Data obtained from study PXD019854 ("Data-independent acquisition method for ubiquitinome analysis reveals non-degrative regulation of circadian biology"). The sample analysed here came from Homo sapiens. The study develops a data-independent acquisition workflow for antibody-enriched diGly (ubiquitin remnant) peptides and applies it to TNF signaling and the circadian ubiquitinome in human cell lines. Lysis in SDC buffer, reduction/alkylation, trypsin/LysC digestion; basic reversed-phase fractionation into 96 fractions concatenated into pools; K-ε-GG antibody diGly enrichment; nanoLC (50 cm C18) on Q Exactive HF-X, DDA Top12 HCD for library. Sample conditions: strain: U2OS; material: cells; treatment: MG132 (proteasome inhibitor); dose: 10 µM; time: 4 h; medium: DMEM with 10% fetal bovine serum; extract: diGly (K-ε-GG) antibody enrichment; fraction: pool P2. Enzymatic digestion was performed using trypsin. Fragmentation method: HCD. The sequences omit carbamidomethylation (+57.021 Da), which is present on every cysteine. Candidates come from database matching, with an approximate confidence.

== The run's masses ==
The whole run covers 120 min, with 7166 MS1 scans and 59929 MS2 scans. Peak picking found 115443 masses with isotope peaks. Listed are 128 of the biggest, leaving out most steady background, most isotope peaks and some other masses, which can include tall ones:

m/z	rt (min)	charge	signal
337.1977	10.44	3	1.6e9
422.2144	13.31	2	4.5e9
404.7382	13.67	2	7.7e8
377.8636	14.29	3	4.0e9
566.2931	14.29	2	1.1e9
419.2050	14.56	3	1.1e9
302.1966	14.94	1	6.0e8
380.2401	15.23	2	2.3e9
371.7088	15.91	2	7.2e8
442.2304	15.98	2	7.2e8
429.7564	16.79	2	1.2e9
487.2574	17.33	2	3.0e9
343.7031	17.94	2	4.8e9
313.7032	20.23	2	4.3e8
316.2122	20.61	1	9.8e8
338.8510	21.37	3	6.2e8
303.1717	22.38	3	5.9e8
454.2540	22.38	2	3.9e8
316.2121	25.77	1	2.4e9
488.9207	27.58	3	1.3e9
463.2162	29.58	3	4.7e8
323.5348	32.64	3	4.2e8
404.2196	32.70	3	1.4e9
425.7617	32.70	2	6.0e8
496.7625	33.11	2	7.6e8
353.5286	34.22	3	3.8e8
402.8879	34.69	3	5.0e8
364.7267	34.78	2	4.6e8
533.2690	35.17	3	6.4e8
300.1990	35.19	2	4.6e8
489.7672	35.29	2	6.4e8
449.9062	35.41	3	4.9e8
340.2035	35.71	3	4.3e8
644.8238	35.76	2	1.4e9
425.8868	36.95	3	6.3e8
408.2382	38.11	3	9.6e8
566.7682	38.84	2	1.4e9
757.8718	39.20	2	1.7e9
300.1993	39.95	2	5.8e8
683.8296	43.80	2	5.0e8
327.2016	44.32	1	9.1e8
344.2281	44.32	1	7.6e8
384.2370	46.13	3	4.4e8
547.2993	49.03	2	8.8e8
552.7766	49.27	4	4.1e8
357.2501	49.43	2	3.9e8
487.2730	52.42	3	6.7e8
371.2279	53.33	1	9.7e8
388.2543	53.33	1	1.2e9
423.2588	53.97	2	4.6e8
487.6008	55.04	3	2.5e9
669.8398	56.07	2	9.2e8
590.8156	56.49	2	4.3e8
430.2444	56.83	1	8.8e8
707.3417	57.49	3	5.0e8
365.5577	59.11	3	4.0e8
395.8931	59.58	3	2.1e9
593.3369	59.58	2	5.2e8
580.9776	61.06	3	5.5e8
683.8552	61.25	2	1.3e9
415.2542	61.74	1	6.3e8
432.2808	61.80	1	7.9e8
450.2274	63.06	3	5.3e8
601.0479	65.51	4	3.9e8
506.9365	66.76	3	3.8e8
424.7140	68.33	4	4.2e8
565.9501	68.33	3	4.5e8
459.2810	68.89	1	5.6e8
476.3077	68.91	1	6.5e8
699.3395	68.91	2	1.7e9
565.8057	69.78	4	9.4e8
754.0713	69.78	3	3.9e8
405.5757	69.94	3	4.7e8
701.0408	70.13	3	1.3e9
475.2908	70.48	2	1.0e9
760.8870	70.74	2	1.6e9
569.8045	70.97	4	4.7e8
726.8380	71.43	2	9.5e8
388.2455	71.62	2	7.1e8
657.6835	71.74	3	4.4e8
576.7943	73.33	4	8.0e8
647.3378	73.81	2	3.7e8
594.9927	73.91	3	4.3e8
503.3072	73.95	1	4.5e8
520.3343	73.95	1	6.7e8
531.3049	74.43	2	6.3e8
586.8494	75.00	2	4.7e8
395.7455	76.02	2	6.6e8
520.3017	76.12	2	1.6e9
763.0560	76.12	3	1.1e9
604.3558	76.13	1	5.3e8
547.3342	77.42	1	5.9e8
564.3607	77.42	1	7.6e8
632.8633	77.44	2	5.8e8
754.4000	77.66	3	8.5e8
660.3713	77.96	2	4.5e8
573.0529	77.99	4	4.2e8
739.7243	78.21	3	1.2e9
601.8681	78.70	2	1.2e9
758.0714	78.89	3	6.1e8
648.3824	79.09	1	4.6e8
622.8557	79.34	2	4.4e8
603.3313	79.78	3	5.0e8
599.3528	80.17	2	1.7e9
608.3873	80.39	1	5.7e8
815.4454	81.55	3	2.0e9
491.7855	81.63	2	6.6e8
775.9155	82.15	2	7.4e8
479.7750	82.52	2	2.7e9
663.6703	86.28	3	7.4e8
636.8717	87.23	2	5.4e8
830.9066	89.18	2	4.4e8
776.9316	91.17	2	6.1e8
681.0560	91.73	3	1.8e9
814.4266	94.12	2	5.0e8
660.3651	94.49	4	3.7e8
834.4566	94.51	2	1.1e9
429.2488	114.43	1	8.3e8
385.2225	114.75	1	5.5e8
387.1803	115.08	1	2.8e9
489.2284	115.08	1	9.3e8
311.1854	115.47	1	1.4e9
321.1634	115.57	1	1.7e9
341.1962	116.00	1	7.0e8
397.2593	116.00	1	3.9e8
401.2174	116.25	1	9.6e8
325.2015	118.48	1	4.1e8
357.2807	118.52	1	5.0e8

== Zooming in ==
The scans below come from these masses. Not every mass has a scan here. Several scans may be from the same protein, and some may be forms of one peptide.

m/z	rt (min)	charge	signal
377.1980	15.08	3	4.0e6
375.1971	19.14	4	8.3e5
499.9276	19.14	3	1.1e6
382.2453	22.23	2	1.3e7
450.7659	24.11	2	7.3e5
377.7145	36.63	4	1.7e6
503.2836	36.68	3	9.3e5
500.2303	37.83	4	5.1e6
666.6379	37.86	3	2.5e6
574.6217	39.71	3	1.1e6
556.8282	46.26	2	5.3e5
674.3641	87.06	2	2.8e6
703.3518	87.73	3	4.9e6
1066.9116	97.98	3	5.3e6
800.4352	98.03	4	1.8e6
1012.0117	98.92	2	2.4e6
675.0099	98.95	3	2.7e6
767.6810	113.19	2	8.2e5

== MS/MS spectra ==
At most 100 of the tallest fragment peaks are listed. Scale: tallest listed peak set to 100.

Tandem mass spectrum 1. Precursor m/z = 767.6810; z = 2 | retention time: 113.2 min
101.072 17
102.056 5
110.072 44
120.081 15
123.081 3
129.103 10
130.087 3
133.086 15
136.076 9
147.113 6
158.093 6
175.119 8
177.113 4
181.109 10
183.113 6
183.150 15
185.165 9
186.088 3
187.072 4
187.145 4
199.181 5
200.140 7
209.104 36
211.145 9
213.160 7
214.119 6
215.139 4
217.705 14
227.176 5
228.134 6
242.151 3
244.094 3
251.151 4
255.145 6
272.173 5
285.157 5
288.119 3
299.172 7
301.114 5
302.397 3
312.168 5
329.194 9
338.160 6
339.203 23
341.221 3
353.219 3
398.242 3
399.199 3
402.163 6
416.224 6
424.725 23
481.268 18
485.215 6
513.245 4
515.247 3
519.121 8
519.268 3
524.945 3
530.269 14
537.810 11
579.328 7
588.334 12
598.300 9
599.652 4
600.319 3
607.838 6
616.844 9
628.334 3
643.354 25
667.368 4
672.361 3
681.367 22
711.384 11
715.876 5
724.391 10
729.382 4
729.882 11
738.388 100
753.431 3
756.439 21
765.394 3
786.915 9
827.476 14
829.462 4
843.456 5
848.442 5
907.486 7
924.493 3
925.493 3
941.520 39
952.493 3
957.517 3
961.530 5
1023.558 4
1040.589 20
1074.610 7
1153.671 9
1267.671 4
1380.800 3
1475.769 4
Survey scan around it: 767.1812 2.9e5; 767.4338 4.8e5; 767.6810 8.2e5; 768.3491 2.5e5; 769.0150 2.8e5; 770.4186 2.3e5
Fragment assignments: none made
Candidates: unknown
Seems to contain ions of: HAFEIIHLLTGENPLQVLVNAIINSGPR (4+), giving 175.119 (y1), 209.104 (b2), 272.173 (y2), 329.194 (y3), 416.224 (y4), 485.215 (b4), 530.269 (y5), 598.300 (b5), 643.354 (y6), 711.384 (b6), 756.439 (y7), 827.476 (y8), 848.442 (b7), 941.520 (y9), 961.530 (b8), 1040.589 (y10), 1074.610 (b9), 1153.671 (y11), 1380.800 (y13), 1475.769 (b13)

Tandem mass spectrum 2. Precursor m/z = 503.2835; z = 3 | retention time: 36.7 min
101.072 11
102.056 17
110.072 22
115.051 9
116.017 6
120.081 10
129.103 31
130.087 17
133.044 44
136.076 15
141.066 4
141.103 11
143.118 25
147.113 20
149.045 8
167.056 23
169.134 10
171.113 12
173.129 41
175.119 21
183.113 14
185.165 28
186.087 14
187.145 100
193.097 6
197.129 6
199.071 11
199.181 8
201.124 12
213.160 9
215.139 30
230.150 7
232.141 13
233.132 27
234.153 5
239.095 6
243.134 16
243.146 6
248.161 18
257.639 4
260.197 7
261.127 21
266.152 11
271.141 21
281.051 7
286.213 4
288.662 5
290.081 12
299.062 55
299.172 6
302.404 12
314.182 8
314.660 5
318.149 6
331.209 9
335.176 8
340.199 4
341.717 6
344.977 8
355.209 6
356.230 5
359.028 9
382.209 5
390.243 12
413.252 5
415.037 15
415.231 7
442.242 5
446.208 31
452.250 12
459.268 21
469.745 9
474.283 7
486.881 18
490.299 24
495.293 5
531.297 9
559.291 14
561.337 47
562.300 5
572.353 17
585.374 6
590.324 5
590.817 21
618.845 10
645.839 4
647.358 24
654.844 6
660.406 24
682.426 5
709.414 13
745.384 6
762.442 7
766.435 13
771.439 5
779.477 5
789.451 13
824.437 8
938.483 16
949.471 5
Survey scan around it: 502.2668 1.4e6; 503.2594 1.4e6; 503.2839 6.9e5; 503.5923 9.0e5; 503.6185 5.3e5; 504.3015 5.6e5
Fragment assignments: 175.119 (y1), 232.141 (y2), 331.209 (y3), 459.268 (y4), 572.353 (y5), 709.414 (y6), 355.209 (y6++), 824.437 (y7), 938.483 (y8), 469.745 (y8++), 590.817 (y9++), 647.358 (y10++), 215.139 (b2), 314.182 (y3-NH3), 442.242 (y4-NH3), 197.129 (b2-H2O), 187.145 (a2), 101.072 (imm. Q), 110.072 (imm. H)
Candidates:
1. TLLK(+114.04)NDHIQVGR (prob. 99%)
From: DnaJ homolog subfamily C member 10 (DNAJC10, Q8IXB1)

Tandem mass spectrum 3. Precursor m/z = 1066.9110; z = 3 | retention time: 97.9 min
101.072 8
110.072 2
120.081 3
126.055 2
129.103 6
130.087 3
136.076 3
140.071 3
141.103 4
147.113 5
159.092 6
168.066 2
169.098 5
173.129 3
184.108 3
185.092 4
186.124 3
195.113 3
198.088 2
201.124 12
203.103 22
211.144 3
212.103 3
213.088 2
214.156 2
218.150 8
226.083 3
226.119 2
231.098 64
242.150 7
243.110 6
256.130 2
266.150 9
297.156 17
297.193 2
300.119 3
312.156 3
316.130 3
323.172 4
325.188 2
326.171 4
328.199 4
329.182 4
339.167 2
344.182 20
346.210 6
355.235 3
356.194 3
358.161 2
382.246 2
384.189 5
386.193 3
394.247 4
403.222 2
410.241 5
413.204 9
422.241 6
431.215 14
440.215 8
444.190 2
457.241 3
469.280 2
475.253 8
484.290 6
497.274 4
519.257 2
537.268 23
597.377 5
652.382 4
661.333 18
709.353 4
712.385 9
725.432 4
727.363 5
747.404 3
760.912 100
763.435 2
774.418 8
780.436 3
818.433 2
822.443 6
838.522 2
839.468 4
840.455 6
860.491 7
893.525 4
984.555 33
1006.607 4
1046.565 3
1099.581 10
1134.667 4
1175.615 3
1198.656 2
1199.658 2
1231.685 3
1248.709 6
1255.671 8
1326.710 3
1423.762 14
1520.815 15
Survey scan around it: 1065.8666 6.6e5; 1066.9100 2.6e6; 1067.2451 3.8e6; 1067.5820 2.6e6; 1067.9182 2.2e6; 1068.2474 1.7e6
Fragment assignments: 147.113 (y1), 218.150 (y2), 346.210 (y3), 475.253 (y4), 661.333 (y5), 774.418 (y6), 984.555 (y8), 1099.581 (y9), 1198.656 (y10), 1255.671 (y11), 1326.710 (y12), 1423.762 (y13), 712.385 (y13++), 1520.815 (y14), 760.912 (y14++), 231.098 (b2), 344.182 (b3), 431.215 (b4), 727.363 (b7), 840.455 (b8), 129.103 (y1-H2O), 130.087 (y1-NH3), 201.124 (y2-NH3), 328.199 (y3-H2O), 329.182 (y3-NH3), 457.241 (y4-H2O), 213.088 (b2-H2O), 326.171 (b3-H2O), 413.204 (b4-H2O), 709.353 (b7-H2O), 822.443 (b8-H2O), 203.103 (a2), 403.222 (a4), 141.103 (internal PA-CO), 169.098 (internal PA), 184.108 (internal NP-CO), 185.092 (internal SP), 195.113 (internal PP), 211.144 (internal PI), 212.103 (internal NP), 214.156 (internal QI-CO), 226.119 (internal PAG), 242.150 (internal QI), 243.110 (internal QN), 256.130 (internal SPA), 266.150 (internal PPA), 297.156 (internal PAQ), 312.156 (internal VDP), 316.130 (internal WE), 323.172 (internal PPAG), 325.188 (internal PAGV), 355.235 (internal QLL), 356.194 (internal LQN), 384.189 (internal SPAQ), 410.241 (internal PAQI), 422.241 (internal PPAGV), 440.215 (internal PAGVD), 444.190 (internal WEQ), 469.280 (internal LLQN), 484.290 (internal QIK(+114.04)), 537.268 (internal PPAGVD), 597.377 (internal IK(+114.04)QL), 652.382 (internal PAQIK(+114.04)), 780.436 (internal PAQIK(+114.04)Q), 101.072 (imm. Q), 159.092 (imm. W), 1199.658 (y10 isotope)
Candidates:
1. TELSPAQIK(+114.04)QLLQNPPAGVDPIIWEQAK (prob. 99%)
From: Nucleoporin p54 (NUP54, Q7Z3B4)

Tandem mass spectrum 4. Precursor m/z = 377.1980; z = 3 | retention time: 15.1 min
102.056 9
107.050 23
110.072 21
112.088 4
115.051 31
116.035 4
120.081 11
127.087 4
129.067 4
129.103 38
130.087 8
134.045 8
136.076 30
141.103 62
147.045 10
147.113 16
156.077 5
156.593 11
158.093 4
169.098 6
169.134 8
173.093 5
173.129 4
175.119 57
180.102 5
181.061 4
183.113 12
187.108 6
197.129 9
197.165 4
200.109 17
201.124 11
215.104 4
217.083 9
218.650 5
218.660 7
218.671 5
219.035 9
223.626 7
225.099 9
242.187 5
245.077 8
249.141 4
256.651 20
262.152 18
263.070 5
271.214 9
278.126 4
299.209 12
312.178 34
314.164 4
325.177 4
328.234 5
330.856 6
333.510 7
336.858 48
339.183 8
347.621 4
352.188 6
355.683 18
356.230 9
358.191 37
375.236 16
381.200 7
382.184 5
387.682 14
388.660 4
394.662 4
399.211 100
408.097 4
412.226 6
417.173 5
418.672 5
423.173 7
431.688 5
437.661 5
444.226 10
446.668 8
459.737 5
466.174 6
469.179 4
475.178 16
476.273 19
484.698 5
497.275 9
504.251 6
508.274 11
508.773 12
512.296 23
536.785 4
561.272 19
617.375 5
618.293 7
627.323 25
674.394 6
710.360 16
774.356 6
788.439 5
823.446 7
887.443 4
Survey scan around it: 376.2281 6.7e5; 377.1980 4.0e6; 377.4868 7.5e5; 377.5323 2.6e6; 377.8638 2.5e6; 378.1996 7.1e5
Fragment assignments: 175.119 (y1), 312.178 (y2), 156.593 (y2++), 399.211 (y3), 200.109 (y3++), 512.296 (y4), 256.651 (y4++), 627.323 (y5), 314.164 (y5++), 774.356 (y6), 387.682 (y6++), 887.443 (y7), 444.226 (y7++), 356.230 (b2), 618.293 (b4), 158.093 (y1-NH3), 381.200 (y3-H2O), 382.184 (y3-NH3), 710.360 (y6-CH4SO), 355.683 (y6-CH4SO++), 823.446 (y7-CH4SO), 412.226 (y7-CH4SO++), 328.234 (a2), 110.072 (imm. H), 112.088 (imm. R-NH3)
Candidates:
1. K(+114.04)LM(+15.99)DLSHR (prob. 99%)
From: Nucleoporin p54 (NUP54, Q7Z3B4)

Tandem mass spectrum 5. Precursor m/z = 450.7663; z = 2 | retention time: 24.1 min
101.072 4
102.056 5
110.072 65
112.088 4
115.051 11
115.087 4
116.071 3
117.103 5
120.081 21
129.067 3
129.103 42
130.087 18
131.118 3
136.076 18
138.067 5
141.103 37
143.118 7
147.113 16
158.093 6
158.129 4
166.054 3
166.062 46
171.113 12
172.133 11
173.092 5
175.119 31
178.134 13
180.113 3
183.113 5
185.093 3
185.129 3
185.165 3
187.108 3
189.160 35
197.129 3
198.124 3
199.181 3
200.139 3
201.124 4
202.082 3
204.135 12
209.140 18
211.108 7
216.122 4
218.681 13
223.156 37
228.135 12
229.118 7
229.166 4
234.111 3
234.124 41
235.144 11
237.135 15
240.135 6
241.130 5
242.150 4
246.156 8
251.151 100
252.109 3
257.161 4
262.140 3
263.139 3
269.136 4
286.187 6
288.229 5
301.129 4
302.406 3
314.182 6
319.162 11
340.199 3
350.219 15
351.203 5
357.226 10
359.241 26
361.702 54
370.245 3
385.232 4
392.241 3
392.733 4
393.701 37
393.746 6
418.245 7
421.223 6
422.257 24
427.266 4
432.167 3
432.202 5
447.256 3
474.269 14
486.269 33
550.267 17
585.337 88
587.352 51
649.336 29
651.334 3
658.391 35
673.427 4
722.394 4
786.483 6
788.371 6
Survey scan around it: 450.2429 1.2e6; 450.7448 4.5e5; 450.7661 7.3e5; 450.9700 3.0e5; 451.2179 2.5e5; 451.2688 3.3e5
Fragment assignments: 175.119 (y1), 246.156 (y2), 359.241 (y3), 474.269 (y4), 587.352 (y5), 658.391 (y6), 314.182 (b2), 427.266 (b3), 158.093 (y1-NH3), 263.139 (b4-NH3++), 286.187 (a2), 112.088 (imm. R-NH3)
Candidates:
1. K(+114.04)ALDIAR (prob. 80%)
2. K(+114.04)ALDLAR (prob. 10%)
These differ only by I and L, which have the same mass.
From: Glutaryl-CoA dehydrogenase, mitochondrial (GCDH, Q92947) (or a close relative)
Likely also present: LHVEVM(+15.99)R (2+), giving 251.151 (b2), 350.219 (b3), 421.223 (y3), 550.267 (y4), 649.336 (y5)

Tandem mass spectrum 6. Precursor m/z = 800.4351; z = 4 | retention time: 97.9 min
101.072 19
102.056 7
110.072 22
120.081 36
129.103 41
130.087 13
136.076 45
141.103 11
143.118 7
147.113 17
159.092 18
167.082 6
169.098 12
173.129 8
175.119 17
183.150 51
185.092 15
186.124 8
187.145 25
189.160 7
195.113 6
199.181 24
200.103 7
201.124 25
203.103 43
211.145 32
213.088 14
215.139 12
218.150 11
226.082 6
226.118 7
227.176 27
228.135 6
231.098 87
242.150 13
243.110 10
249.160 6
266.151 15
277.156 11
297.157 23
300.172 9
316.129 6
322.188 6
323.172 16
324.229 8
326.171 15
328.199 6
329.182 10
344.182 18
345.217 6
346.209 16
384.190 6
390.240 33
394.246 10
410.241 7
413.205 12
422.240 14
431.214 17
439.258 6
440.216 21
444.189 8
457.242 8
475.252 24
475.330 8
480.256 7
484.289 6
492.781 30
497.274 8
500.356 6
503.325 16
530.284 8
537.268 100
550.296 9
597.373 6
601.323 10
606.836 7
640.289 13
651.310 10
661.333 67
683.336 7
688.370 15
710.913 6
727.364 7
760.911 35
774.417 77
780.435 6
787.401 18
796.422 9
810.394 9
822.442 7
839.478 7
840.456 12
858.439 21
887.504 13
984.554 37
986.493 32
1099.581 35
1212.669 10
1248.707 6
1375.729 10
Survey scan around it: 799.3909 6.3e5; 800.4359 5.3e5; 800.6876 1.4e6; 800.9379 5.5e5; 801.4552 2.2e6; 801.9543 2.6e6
The same neutral mass as scan 3, in a different charge state and at about the same time. Shared peaks include that scan's y2, y3, y4, y5, y6, y8, y9 and y14++.
Fragment assignments: 147.113 (y1), 218.150 (y2), 346.209 (y3), 475.252 (y4), 661.333 (y5), 774.417 (y6), 887.504 (y7), 984.554 (y8), 492.781 (y8++), 1099.581 (y9), 550.296 (y9++), 760.911 (y14++), 231.098 (b2), 344.182 (b3), 431.214 (b4), 727.364 (b7), 840.456 (b8), 129.103 (y1-H2O), 130.087 (y1-NH3), 201.124 (y2-NH3), 328.199 (y3-H2O), 329.182 (y3-NH3), 457.242 (y4-H2O), 213.088 (b2-H2O), 326.171 (b3-H2O), 413.205 (b4-H2O), 822.442 (b8-H2O), 203.103 (a2), 226.118 (internal PAG), 228.135 (internal AGV), 266.151 (internal PPA), 297.157 (internal PAQ), 323.172 (internal PPAG), 324.229 (internal PII), 384.190 (internal SPAQ), 410.241 (internal PAQI), 422.240 (internal PPAGV), 439.258 (internal DPII), 440.216 (internal PAGVD), 444.189 (internal WEQ), 484.289 (internal QIK(+114.04)), 537.268 (internal PPAGVD), 597.373 (internal IK(+114.04)QL), 780.435 (internal PAQIK(+114.04)Q), 101.072 (imm. Q), 102.056 (imm. E), 159.092 (imm. W)
Candidates:
1. TELSPAQIK(+114.04)QLLQNPPAGVDPIIWEQAK (prob. 99%)
From: Nucleoporin p54 (NUP54, Q7Z3B4)

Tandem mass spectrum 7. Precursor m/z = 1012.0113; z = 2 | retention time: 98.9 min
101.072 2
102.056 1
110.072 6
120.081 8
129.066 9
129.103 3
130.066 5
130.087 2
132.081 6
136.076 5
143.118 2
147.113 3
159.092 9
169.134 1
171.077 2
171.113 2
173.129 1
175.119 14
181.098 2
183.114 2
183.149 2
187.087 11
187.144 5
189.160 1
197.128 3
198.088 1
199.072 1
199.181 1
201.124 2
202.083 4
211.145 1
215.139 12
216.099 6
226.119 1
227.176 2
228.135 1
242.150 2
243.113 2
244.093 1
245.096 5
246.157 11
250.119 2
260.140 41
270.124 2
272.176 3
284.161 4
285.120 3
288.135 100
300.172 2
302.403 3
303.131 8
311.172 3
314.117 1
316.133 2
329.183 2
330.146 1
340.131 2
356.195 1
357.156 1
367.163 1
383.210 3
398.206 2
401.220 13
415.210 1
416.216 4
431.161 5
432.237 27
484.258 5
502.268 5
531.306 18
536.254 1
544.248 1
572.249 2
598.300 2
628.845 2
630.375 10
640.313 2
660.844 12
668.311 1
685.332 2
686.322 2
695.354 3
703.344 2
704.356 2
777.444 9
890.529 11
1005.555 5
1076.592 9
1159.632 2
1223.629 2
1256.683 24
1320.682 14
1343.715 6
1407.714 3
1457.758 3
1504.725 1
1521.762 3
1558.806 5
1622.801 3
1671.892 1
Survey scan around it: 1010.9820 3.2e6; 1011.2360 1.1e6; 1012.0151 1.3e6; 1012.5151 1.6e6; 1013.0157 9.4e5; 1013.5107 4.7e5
Fragment assignments: 175.119 (y1), 246.157 (y2), 432.237 (y3), 531.306 (y4), 630.375 (y5), 777.444 (y6), 890.529 (y7), 1005.555 (y8), 1076.592 (y9), 1223.629 (y10), 1320.682 (y11), 660.844 (y11++), 1407.714 (y12), 704.356 (y12++), 1521.762 (y13), 1622.801 (y14), 288.135 (b2), 401.220 (b3), 502.268 (b4), 703.344 (b6), 415.210 (y3-NH3), 1159.632 (y10-CH4SO), 1256.683 (y11-CH4SO), 628.845 (y11-CH4SO++), 1343.715 (y12-CH4SO), 695.354 (y12-H2O++), 1457.758 (y13-CH4SO), 1504.725 (y13-NH3), 1558.806 (y14-CH4SO), 1671.892 (y15-CH4SO), 270.124 (b2-H2O), 383.210 (b3-H2O), 484.258 (b4-H2O), 598.300 (b5-H2O), 685.332 (b6-H2O), 686.322 (b6-NH3), 260.140 (a2), 187.144 (internal IT-CO), 197.128 (internal IT-H2O), 198.088 (internal TN-H2O), 202.083 (internal NS), 215.139 (internal IT), 216.099 (internal TN), 245.096 (internal PM(+15.99)), 272.176 (internal WI-CO), 285.120 (internal TNS-H2O), 300.172 (internal WI), 303.131 (internal TNS), 311.172 (internal ITN-H2O), 316.133 (internal PM(+15.99)A), 329.183 (internal ITN), 416.216 (internal ITNS), 431.161 (internal PM(+15.99)AD), 544.248 (internal PM(+15.99)ADL), 120.081 (imm. F), 159.092 (imm. W)
Candidates:
1. TWITNSPM(+15.99)ADLFVVWAR (prob. 99%)
From: Glutaryl-CoA dehydrogenase, mitochondrial (GCDH, Q92947)

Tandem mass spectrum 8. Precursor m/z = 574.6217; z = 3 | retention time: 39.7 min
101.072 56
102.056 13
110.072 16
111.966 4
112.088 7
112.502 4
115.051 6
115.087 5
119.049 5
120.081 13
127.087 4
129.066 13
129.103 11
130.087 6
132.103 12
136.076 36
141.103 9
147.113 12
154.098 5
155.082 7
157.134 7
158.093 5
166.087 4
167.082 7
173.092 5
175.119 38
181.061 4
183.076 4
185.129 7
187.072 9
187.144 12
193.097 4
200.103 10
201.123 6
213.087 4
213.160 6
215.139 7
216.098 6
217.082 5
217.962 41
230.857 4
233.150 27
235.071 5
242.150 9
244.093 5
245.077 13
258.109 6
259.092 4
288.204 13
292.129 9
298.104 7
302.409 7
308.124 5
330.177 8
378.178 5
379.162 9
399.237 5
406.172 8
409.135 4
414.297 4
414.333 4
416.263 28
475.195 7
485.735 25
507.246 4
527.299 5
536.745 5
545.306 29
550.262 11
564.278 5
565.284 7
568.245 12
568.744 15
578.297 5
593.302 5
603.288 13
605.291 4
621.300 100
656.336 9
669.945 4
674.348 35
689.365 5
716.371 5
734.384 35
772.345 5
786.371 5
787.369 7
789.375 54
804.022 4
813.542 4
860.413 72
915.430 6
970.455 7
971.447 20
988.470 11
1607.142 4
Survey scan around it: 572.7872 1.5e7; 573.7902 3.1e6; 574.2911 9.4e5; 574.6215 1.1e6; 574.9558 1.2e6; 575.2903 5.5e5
Fragment assignments: 175.119 (y1), 288.204 (y2), 416.263 (y3), 545.306 (y4), 674.348 (y5), 789.375 (y6), 860.413 (y7), 988.470 (y8), 330.177 (b2), 550.262 (b4), 621.300 (b5), 734.384 (b6), 158.093 (y1-NH3), 399.237 (y3-NH3), 527.299 (y4-H2O), 656.336 (y5-H2O), 772.345 (y6-NH3), 970.455 (y8-H2O), 971.447 (y8-NH3), 485.735 (y8-H2O++), 603.288 (b5-H2O), 716.371 (b6-H2O), 593.302 (a5), 157.134 (internal AI-CO), 185.129 (internal AI), 187.072 (internal AD), 200.103 (internal QA), 217.082 (internal DE-CO), 242.150 (internal IQ), 245.077 (internal DE), 258.109 (internal EQ), 259.092 (internal EE), 292.129 (internal GYA), 308.124 (internal SGY), 379.162 (internal SGYA), 101.072 (imm. Q), 102.056 (imm. E), 112.088 (imm. R-NH3), 136.076 (imm. Y)
Candidates:
1. K(+114.04)SGYAIQADEEQLR (prob. 99%)
From: Nucleoporin p54 (NUP54, Q7Z3B4)

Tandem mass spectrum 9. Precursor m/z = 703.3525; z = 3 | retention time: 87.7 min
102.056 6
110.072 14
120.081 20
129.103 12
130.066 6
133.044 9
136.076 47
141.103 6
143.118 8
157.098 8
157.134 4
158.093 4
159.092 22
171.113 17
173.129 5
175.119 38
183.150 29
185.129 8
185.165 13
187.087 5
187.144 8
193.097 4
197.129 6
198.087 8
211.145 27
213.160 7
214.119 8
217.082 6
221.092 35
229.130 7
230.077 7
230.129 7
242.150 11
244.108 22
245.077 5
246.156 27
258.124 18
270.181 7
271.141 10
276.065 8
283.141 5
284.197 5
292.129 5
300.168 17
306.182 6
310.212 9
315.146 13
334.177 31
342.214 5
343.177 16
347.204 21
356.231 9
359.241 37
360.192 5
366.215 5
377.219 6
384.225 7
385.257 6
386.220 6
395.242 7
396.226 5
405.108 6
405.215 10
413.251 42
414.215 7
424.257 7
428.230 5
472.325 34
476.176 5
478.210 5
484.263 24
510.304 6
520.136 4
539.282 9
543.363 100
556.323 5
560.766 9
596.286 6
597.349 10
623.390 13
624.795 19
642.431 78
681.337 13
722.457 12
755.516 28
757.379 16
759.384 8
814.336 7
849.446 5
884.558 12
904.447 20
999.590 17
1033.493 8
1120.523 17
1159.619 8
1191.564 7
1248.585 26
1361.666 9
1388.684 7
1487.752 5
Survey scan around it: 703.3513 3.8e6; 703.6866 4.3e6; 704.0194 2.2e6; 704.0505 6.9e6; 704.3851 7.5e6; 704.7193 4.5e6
Fragment assignments: 175.119 (y1), 246.156 (y2), 347.204 (y3), 484.263 (y4), 597.349 (y5), 757.379 (y6), 904.447 (y7), 1033.493 (y8), 1120.523 (y9), 560.766 (y9++), 1191.564 (y10), 596.286 (y10++), 1248.585 (y11), 624.795 (y11++), 1361.666 (y12), 681.337 (y12++), 759.384 (y14++), 221.092 (b2), 334.177 (b3), 405.215 (b4), 158.093 (y1-NH3), 229.130 (y2-NH3), 193.097 (a2), 306.182 (a3), 377.219 (a4), 242.150 (internal GIA), 270.181 (internal GVL), 315.146 (internal AWG), 343.177 (internal WGV), 414.215 (internal AWGV), 428.230 (internal GIAW), 102.056 (imm. E), 110.072 (imm. H), 120.081 (imm. F), 133.044 (imm. C(cam)), 136.076 (imm. Y), 159.092 (imm. W)
Candidates:
1. YGIAWGVLGASEFCLHTAR (prob. 99%)
From: Glutaryl-CoA dehydrogenase, mitochondrial (GCDH, Q92947)

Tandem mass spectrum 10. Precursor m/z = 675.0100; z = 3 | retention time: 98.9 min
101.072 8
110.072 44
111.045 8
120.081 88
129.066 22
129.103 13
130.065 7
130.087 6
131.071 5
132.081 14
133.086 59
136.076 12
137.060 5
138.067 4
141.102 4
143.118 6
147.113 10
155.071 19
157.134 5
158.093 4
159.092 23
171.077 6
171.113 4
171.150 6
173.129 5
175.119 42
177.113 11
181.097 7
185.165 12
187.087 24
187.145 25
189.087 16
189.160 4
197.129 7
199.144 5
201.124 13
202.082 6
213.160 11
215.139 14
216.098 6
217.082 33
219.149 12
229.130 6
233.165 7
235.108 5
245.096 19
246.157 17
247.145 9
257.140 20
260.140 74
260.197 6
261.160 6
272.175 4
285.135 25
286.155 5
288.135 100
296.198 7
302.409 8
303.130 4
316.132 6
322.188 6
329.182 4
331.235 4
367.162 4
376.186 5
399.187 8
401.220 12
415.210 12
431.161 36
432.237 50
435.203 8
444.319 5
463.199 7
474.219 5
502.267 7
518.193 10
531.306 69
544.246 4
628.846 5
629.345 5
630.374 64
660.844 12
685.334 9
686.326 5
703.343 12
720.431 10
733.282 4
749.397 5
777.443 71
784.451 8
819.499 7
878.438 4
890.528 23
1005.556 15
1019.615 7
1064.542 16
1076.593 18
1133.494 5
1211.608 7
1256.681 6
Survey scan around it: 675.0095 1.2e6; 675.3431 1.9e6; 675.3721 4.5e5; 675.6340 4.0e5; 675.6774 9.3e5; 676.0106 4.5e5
Same neutral mass as scan 7, in a different charge state and at about the same time. Shared peaks include that scan's y3, y4, y5, y6, y7, y8, y9 and y11++.
Fragment assignments: 175.119 (y1), 246.157 (y2), 432.237 (y3), 531.306 (y4), 630.374 (y5), 777.443 (y6), 890.528 (y7), 1005.556 (y8), 1076.593 (y9), 660.844 (y11++), 288.135 (b2), 401.220 (b3), 502.267 (b4), 703.343 (b6), 1133.494 (b10), 158.093 (y1-NH3), 229.130 (y2-NH3), 415.210 (y3-NH3), 1256.681 (y11-CH4SO), 628.846 (y11-CH4SO++), 685.334 (b6-H2O), 260.140 (a2), 171.150 (internal VV-CO), 187.145 (internal IT-CO), 197.129 (internal IT-H2O), 199.144 (internal VV), 202.082 (internal NS), 215.139 (internal IT), 216.098 (internal TN), 219.149 (internal FV-CO), 233.165 (internal LF-CO), 245.096 (internal PM(+15.99)), 247.145 (internal FV), 261.160 (internal LF), 286.155 (internal VW), 303.130 (internal TNS), 316.132 (internal PM(+15.99)A), 329.182 (internal ITN), 376.186 (internal DLF), 431.161 (internal PM(+15.99)AD), 544.246 (internal PM(+15.99)ADL), 120.081 (imm. F), 159.092 (imm. W), 629.345 (y11-CH4SO++ isotope)
Candidates:
1. TWITNSPM(+15.99)ADLFVVWAR (prob. 99%)
From: Glutaryl-CoA dehydrogenase, mitochondrial (GCDH, Q92947)

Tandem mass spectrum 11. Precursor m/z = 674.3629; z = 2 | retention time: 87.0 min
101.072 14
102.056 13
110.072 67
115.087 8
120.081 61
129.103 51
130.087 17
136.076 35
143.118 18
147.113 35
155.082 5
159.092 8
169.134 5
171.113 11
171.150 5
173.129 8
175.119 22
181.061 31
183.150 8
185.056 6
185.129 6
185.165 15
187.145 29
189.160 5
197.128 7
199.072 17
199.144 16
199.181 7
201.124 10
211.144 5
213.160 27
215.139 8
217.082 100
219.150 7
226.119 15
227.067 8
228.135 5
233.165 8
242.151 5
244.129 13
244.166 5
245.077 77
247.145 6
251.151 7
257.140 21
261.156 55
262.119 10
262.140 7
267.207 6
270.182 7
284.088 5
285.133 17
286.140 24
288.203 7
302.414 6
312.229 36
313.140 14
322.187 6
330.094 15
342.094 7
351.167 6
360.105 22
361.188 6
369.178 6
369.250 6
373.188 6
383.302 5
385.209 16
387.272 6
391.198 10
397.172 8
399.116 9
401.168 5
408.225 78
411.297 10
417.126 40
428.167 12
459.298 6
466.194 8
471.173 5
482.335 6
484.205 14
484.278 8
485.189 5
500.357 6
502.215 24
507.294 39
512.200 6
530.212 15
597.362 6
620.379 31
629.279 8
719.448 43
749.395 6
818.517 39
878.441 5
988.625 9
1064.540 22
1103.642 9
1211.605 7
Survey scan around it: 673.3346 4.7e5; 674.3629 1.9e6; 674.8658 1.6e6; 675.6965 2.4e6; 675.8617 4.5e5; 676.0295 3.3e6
Fragment assignments: 147.113 (y1), 261.156 (y2), 408.225 (y3), 507.294 (y4), 620.379 (y5), 719.448 (y6), 818.517 (y7), 988.625 (y9), 1103.642 (y10), 245.077 (b2), 360.105 (b3), 417.126 (b4), 530.212 (b5), 629.279 (b6), 129.103 (y1-H2O), 130.087 (y1-NH3), 244.129 (y2-NH3), 391.198 (y3-NH3), 227.067 (b2-H2O), 342.094 (b3-H2O), 399.116 (b4-H2O), 512.200 (b5-H2O), 217.082 (a2), 502.215 (a5), 143.118 (internal GL-CO), 171.113 (internal GL), 171.150 (internal VV-CO), 185.165 (internal LV-CO), 199.144 (internal VV), 213.160 (internal LV), 219.150 (internal VF-CO), 247.145 (internal VF), 262.119 (internal FN), 270.182 (internal GLV), 286.140 (internal DGL), 312.229 (internal LVV), 361.188 (internal VFN), 369.250 (internal GLVV), 385.209 (internal DGLV), 411.297 (internal VVLV), 459.298 (internal VLVF), 102.056 (imm. E), 120.081 (imm. F)
Candidates:
1. DEDGLVVLVFNK (prob. 99%)
From: Nucleoporin p54 (NUP54, Q7Z3B4)

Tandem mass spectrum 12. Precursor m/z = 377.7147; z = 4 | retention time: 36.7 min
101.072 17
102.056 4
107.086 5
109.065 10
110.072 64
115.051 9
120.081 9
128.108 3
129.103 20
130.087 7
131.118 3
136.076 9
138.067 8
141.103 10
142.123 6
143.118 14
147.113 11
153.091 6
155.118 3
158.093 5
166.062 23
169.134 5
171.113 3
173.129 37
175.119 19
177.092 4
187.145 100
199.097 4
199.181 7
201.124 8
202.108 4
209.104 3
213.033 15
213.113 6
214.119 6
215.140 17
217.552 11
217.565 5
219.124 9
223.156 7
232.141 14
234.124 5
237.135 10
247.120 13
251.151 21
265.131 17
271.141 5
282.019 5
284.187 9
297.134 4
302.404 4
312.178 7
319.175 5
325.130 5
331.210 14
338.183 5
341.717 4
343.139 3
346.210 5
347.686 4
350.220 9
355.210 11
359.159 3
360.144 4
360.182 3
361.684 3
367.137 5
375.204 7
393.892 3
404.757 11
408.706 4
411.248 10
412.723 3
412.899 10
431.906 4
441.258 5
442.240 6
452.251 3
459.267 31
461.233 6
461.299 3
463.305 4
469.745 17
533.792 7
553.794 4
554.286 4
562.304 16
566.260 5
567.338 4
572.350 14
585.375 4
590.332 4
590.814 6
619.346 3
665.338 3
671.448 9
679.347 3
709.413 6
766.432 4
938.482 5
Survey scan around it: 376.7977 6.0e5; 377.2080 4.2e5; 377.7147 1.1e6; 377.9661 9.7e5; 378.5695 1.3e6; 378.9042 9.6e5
Same neutral mass as scan 2, in a different charge state and at about the same time. Recurring here: scan 2's y3, y4, y5, y6, y6++, y8, y8++ and y9++.
Fragment assignments: 175.119 (y1), 232.141 (y2), 331.210 (y3), 459.267 (y4), 572.350 (y5), 709.413 (y6), 355.210 (y6++), 412.723 (y7++), 938.482 (y8), 469.745 (y8++), 590.814 (y9++), 431.906 (y10+++), 215.140 (b2), 158.093 (y1-NH3), 441.258 (y4-H2O), 442.240 (y4-NH3), 461.233 (y8-NH3++), 187.145 (a2), 367.137 (internal NDH), 101.072 (imm. Q), 110.072 (imm. H)
Candidates:
1. TLLK(+114.04)NDHIQVGR (prob. 99%)
From: DnaJ homolog subfamily C member 10 (DNAJC10, Q8IXB1)

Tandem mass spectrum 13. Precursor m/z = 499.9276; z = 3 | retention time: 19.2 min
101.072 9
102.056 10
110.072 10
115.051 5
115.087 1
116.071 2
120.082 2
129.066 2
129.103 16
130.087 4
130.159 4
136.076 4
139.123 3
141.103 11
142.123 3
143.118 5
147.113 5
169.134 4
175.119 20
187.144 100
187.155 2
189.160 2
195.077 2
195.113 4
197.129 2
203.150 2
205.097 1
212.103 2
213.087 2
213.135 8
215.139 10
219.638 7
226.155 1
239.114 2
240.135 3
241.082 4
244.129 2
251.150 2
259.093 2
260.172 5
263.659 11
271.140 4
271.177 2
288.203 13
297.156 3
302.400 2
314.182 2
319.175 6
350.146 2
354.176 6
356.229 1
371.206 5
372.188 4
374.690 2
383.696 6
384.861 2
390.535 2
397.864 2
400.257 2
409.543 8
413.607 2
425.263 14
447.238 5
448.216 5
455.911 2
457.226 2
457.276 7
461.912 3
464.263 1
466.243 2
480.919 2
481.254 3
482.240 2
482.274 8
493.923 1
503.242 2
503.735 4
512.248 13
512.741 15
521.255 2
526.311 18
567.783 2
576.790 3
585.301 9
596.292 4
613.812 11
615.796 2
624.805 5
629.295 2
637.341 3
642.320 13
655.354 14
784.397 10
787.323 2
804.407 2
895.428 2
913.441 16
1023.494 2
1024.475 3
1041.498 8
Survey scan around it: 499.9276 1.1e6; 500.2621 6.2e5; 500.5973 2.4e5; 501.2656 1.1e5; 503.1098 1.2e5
Fragment assignments: 175.119 (y1), 288.203 (y2), 425.263 (y3), 213.135 (y3++), 526.311 (y4), 263.659 (y4++), 655.354 (y5), 784.397 (y6), 913.441 (y7), 457.226 (y7++), 1041.498 (y8), 521.255 (y8++), 642.320 (y9++), 466.243 (y10+++), 215.139 (b2), 457.276 (b3), 271.177 (y2-NH3), 637.341 (y5-H2O), 319.175 (y5-H2O++), 383.696 (y6-H2O++), 895.428 (y7-H2O), 448.216 (y7-H2O++), 1023.494 (y8-H2O), 1024.475 (y8-NH3), 512.248 (y8-H2O++), 512.741 (y8-NH3++), 197.129 (b2-H2O), 187.144 (a2), 493.923 (p-H2O+++), 239.114 (internal TH), 241.082 (internal EE-H2O), 251.150 (internal HI), 259.093 (internal EE), 356.229 (internal LK(+114.04)), 371.206 (internal K(+114.04)Q), 101.072 (imm. Q), 102.056 (imm. E), 110.072 (imm. H)
Candidates:
1. TLK(+114.04)QEEETHIR (prob. 99%)
From: Platelet-activating factor acetylhydrolase (PLA2G7, Q13093)

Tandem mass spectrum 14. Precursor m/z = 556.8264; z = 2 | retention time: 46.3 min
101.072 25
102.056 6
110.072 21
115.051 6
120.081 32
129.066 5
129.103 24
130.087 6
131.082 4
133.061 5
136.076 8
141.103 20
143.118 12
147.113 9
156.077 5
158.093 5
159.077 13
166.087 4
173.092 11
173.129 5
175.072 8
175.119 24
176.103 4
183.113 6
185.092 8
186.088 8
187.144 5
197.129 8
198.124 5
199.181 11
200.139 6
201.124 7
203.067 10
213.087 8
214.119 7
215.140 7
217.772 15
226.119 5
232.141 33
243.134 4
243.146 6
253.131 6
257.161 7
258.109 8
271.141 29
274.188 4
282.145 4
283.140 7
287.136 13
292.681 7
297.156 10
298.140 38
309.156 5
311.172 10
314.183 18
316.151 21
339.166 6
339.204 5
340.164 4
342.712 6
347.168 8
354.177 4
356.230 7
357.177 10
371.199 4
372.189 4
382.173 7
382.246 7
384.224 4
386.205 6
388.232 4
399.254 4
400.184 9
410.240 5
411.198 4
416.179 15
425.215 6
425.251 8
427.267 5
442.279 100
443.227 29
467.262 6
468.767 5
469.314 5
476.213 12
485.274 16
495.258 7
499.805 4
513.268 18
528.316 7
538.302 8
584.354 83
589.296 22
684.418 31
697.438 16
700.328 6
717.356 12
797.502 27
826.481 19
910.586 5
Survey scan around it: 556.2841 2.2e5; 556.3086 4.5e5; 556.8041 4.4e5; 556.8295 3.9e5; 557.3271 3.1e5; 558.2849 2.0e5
Fragment assignments: 175.119 (y1), 442.279 (y4), 684.418 (y5), 342.712 (y5++), 797.502 (y6), 399.254 (y6++), 910.586 (y7), 203.067 (b2), 316.151 (b3), 158.093 (y1-NH3), 425.251 (y4-NH3), 298.140 (b3-H2O), 175.072 (a2), 469.314 (internal LLK(+114.04))
Candidates:
1. DSLLK(+114.04)PGLR (prob. 99%)
From: Leucine-rich repeat and calponin homology domain-containing protein 4 (LRCH4, O75427)
Likely also present: TGQEIPVNVR (2+), giving 159.077 (b2), 274.188 (y2), 287.136 (b3), 388.232 (y3), 416.179 (b4), 584.354 (y5), 697.438 (y6), 826.481 (y7)

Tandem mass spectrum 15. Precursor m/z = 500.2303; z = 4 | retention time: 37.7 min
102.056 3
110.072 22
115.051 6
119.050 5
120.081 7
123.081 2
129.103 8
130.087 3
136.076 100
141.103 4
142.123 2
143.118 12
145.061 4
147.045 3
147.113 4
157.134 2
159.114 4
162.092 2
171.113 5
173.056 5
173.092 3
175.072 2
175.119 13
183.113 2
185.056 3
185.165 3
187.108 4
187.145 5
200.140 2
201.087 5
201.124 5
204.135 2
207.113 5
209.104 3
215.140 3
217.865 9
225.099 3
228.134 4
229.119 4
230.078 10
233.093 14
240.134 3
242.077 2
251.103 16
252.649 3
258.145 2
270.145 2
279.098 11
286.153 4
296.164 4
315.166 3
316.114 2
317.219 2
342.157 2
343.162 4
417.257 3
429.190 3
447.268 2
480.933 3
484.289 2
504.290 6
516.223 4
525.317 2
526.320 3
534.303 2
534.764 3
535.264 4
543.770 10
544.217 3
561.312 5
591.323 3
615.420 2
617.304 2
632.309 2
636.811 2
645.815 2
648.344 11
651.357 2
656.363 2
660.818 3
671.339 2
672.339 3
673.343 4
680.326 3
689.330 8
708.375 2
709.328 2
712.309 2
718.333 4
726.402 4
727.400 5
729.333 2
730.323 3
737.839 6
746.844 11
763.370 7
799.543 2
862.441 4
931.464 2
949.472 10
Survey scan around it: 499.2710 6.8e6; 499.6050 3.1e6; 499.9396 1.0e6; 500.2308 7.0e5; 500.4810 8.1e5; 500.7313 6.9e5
Fragment assignments: 175.119 (y1), 417.257 (y2), 504.290 (y3), 252.649 (y3++), 561.312 (y4), 648.344 (y5), 763.370 (y6), 862.441 (y7), 949.472 (y8), 543.770 (y9++), 617.304 (y10++), 645.815 (y11++), 689.330 (y12++), 746.844 (y13++), 279.098 (b2), 931.464 (y8-H2O), 534.764 (y9-H2O++), 636.811 (y11-H2O++), 680.326 (y12-H2O++), 737.839 (y13-H2O++), 251.103 (a2), 115.051 (internal GG), 143.118 (internal GL-CO), 145.061 (internal SG), 159.114 (internal SV-CO), 171.113 (internal GL), 173.056 (internal DG), 187.108 (internal SV), 201.124 (internal LD-CO), 225.099 (internal HS), 228.134 (internal GGL), 229.119 (internal LD), 230.078 (internal DGG), 342.157 (internal GFH), 343.162 (internal DGGL), 429.190 (internal SGFH), 110.072 (imm. H), 120.081 (imm. F), 136.076 (imm. Y), 535.264 (y9-H2O++ isotope)
Candidates:
1. YDGGLDSGFHSVDSGSK(+114.04)R (prob. 99%)
From: Leucine-rich repeat and calponin homology domain-containing protein 4 (LRCH4, O75427)

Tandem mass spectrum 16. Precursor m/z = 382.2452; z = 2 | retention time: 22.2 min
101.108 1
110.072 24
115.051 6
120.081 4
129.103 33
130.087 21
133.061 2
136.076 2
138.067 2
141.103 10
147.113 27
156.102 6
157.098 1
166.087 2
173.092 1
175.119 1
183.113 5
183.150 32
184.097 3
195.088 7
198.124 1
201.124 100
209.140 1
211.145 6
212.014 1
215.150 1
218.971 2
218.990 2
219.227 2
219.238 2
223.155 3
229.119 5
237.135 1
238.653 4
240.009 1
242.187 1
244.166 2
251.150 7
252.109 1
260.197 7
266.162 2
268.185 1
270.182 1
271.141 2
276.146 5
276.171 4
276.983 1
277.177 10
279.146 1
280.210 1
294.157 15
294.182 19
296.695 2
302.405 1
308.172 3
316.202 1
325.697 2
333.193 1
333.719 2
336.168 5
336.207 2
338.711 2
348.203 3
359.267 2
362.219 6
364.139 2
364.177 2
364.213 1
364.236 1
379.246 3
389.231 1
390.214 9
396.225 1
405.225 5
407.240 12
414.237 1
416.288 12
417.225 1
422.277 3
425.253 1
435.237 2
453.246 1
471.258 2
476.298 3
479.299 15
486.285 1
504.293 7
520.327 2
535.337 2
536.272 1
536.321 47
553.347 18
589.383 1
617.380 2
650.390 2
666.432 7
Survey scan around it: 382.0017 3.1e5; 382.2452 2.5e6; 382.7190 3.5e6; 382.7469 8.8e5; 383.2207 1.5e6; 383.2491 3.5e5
Fragment assignments: 147.113 (y1), 260.197 (y2), 359.267 (y3), 416.288 (y4), 553.347 (y5), 277.177 (y5++), 666.432 (y6), 333.719 (y6++), 211.145 (b2), 348.203 (b3), 405.225 (b4), 504.293 (b5), 617.380 (b6), 129.103 (y1-H2O), 130.087 (y1-NH3), 242.187 (y2-H2O), 536.321 (y5-NH3), 486.285 (b5-H2O), 183.150 (a2), 476.298 (a5), 589.383 (a6), 270.182 (internal GVL), 294.157 (internal HGV), 308.172 (internal LHG), 407.240 (internal LHGV), 101.108 (imm. K), 110.072 (imm. H)
Candidates:
1. PLHGVLK (prob. 85%)

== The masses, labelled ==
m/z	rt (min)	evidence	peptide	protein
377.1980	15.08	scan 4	K(+114.04)LM(+15.99)DLSHR	NUP54
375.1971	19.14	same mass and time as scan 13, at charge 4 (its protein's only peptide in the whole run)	TLK(+114.04)QEEETHIR	PLA2G7 (rests on one peptide)
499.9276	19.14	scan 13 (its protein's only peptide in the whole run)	TLK(+114.04)QEEETHIR	PLA2G7 (rests on one peptide)
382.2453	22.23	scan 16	PLHGVLK	-
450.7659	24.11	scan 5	K(+114.04)ALDIAR (I or L uncertain)	GCDH (or a close relative)
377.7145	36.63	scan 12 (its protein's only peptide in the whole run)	TLLK(+114.04)NDHIQVGR	DNAJC10 (rests on one peptide)
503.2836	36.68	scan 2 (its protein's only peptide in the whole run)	TLLK(+114.04)NDHIQVGR	DNAJC10 (rests on one peptide)
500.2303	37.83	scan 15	YDGGLDSGFHSVDSGSK(+114.04)R	LRCH4
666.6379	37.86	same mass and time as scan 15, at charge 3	YDGGLDSGFHSVDSGSK(+114.04)R	LRCH4
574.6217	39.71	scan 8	K(+114.04)SGYAIQADEEQLR	NUP54
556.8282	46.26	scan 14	DSLLK(+114.04)PGLR	LRCH4
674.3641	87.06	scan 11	DEDGLVVLVFNK	NUP54
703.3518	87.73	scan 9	YGIAWGVLGASEFCLHTAR	GCDH
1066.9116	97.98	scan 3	TELSPAQIK(+114.04)QLLQNPPAGVDPIIWEQAK	NUP54
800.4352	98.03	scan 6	TELSPAQIK(+114.04)QLLQNPPAGVDPIIWEQAK	NUP54
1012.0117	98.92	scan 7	TWITNSPM(+15.99)ADLFVVWAR	GCDH
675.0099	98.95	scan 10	TWITNSPM(+15.99)ADLFVVWAR	GCDH
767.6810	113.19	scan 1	unlabelled	-

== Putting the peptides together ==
- Scans 3, 4, 6, 8 and 11: 4 peptides of Nucleoporin p54 (NUP54, Q7Z3B4). These scans cover residues 186-197, 286-313, 378-385 and 398-411 of its 507 residues.
- Scans 5, 7, 9 and 10: 3 peptides of Glutaryl-CoA dehydrogenase, mitochondrial (GCDH, Q92947). These scans cover residues 211-227, 295-313 and 377-383 of its 438 residues. 1 of the peptides could also come from a close relative.
- Scans 14 and 15: 2 peptides of Leucine-rich repeat and calponin homology domain-containing protein 4 (LRCH4, O75427). These scans cover residues 294-311 and 431-439 of its 683 residues.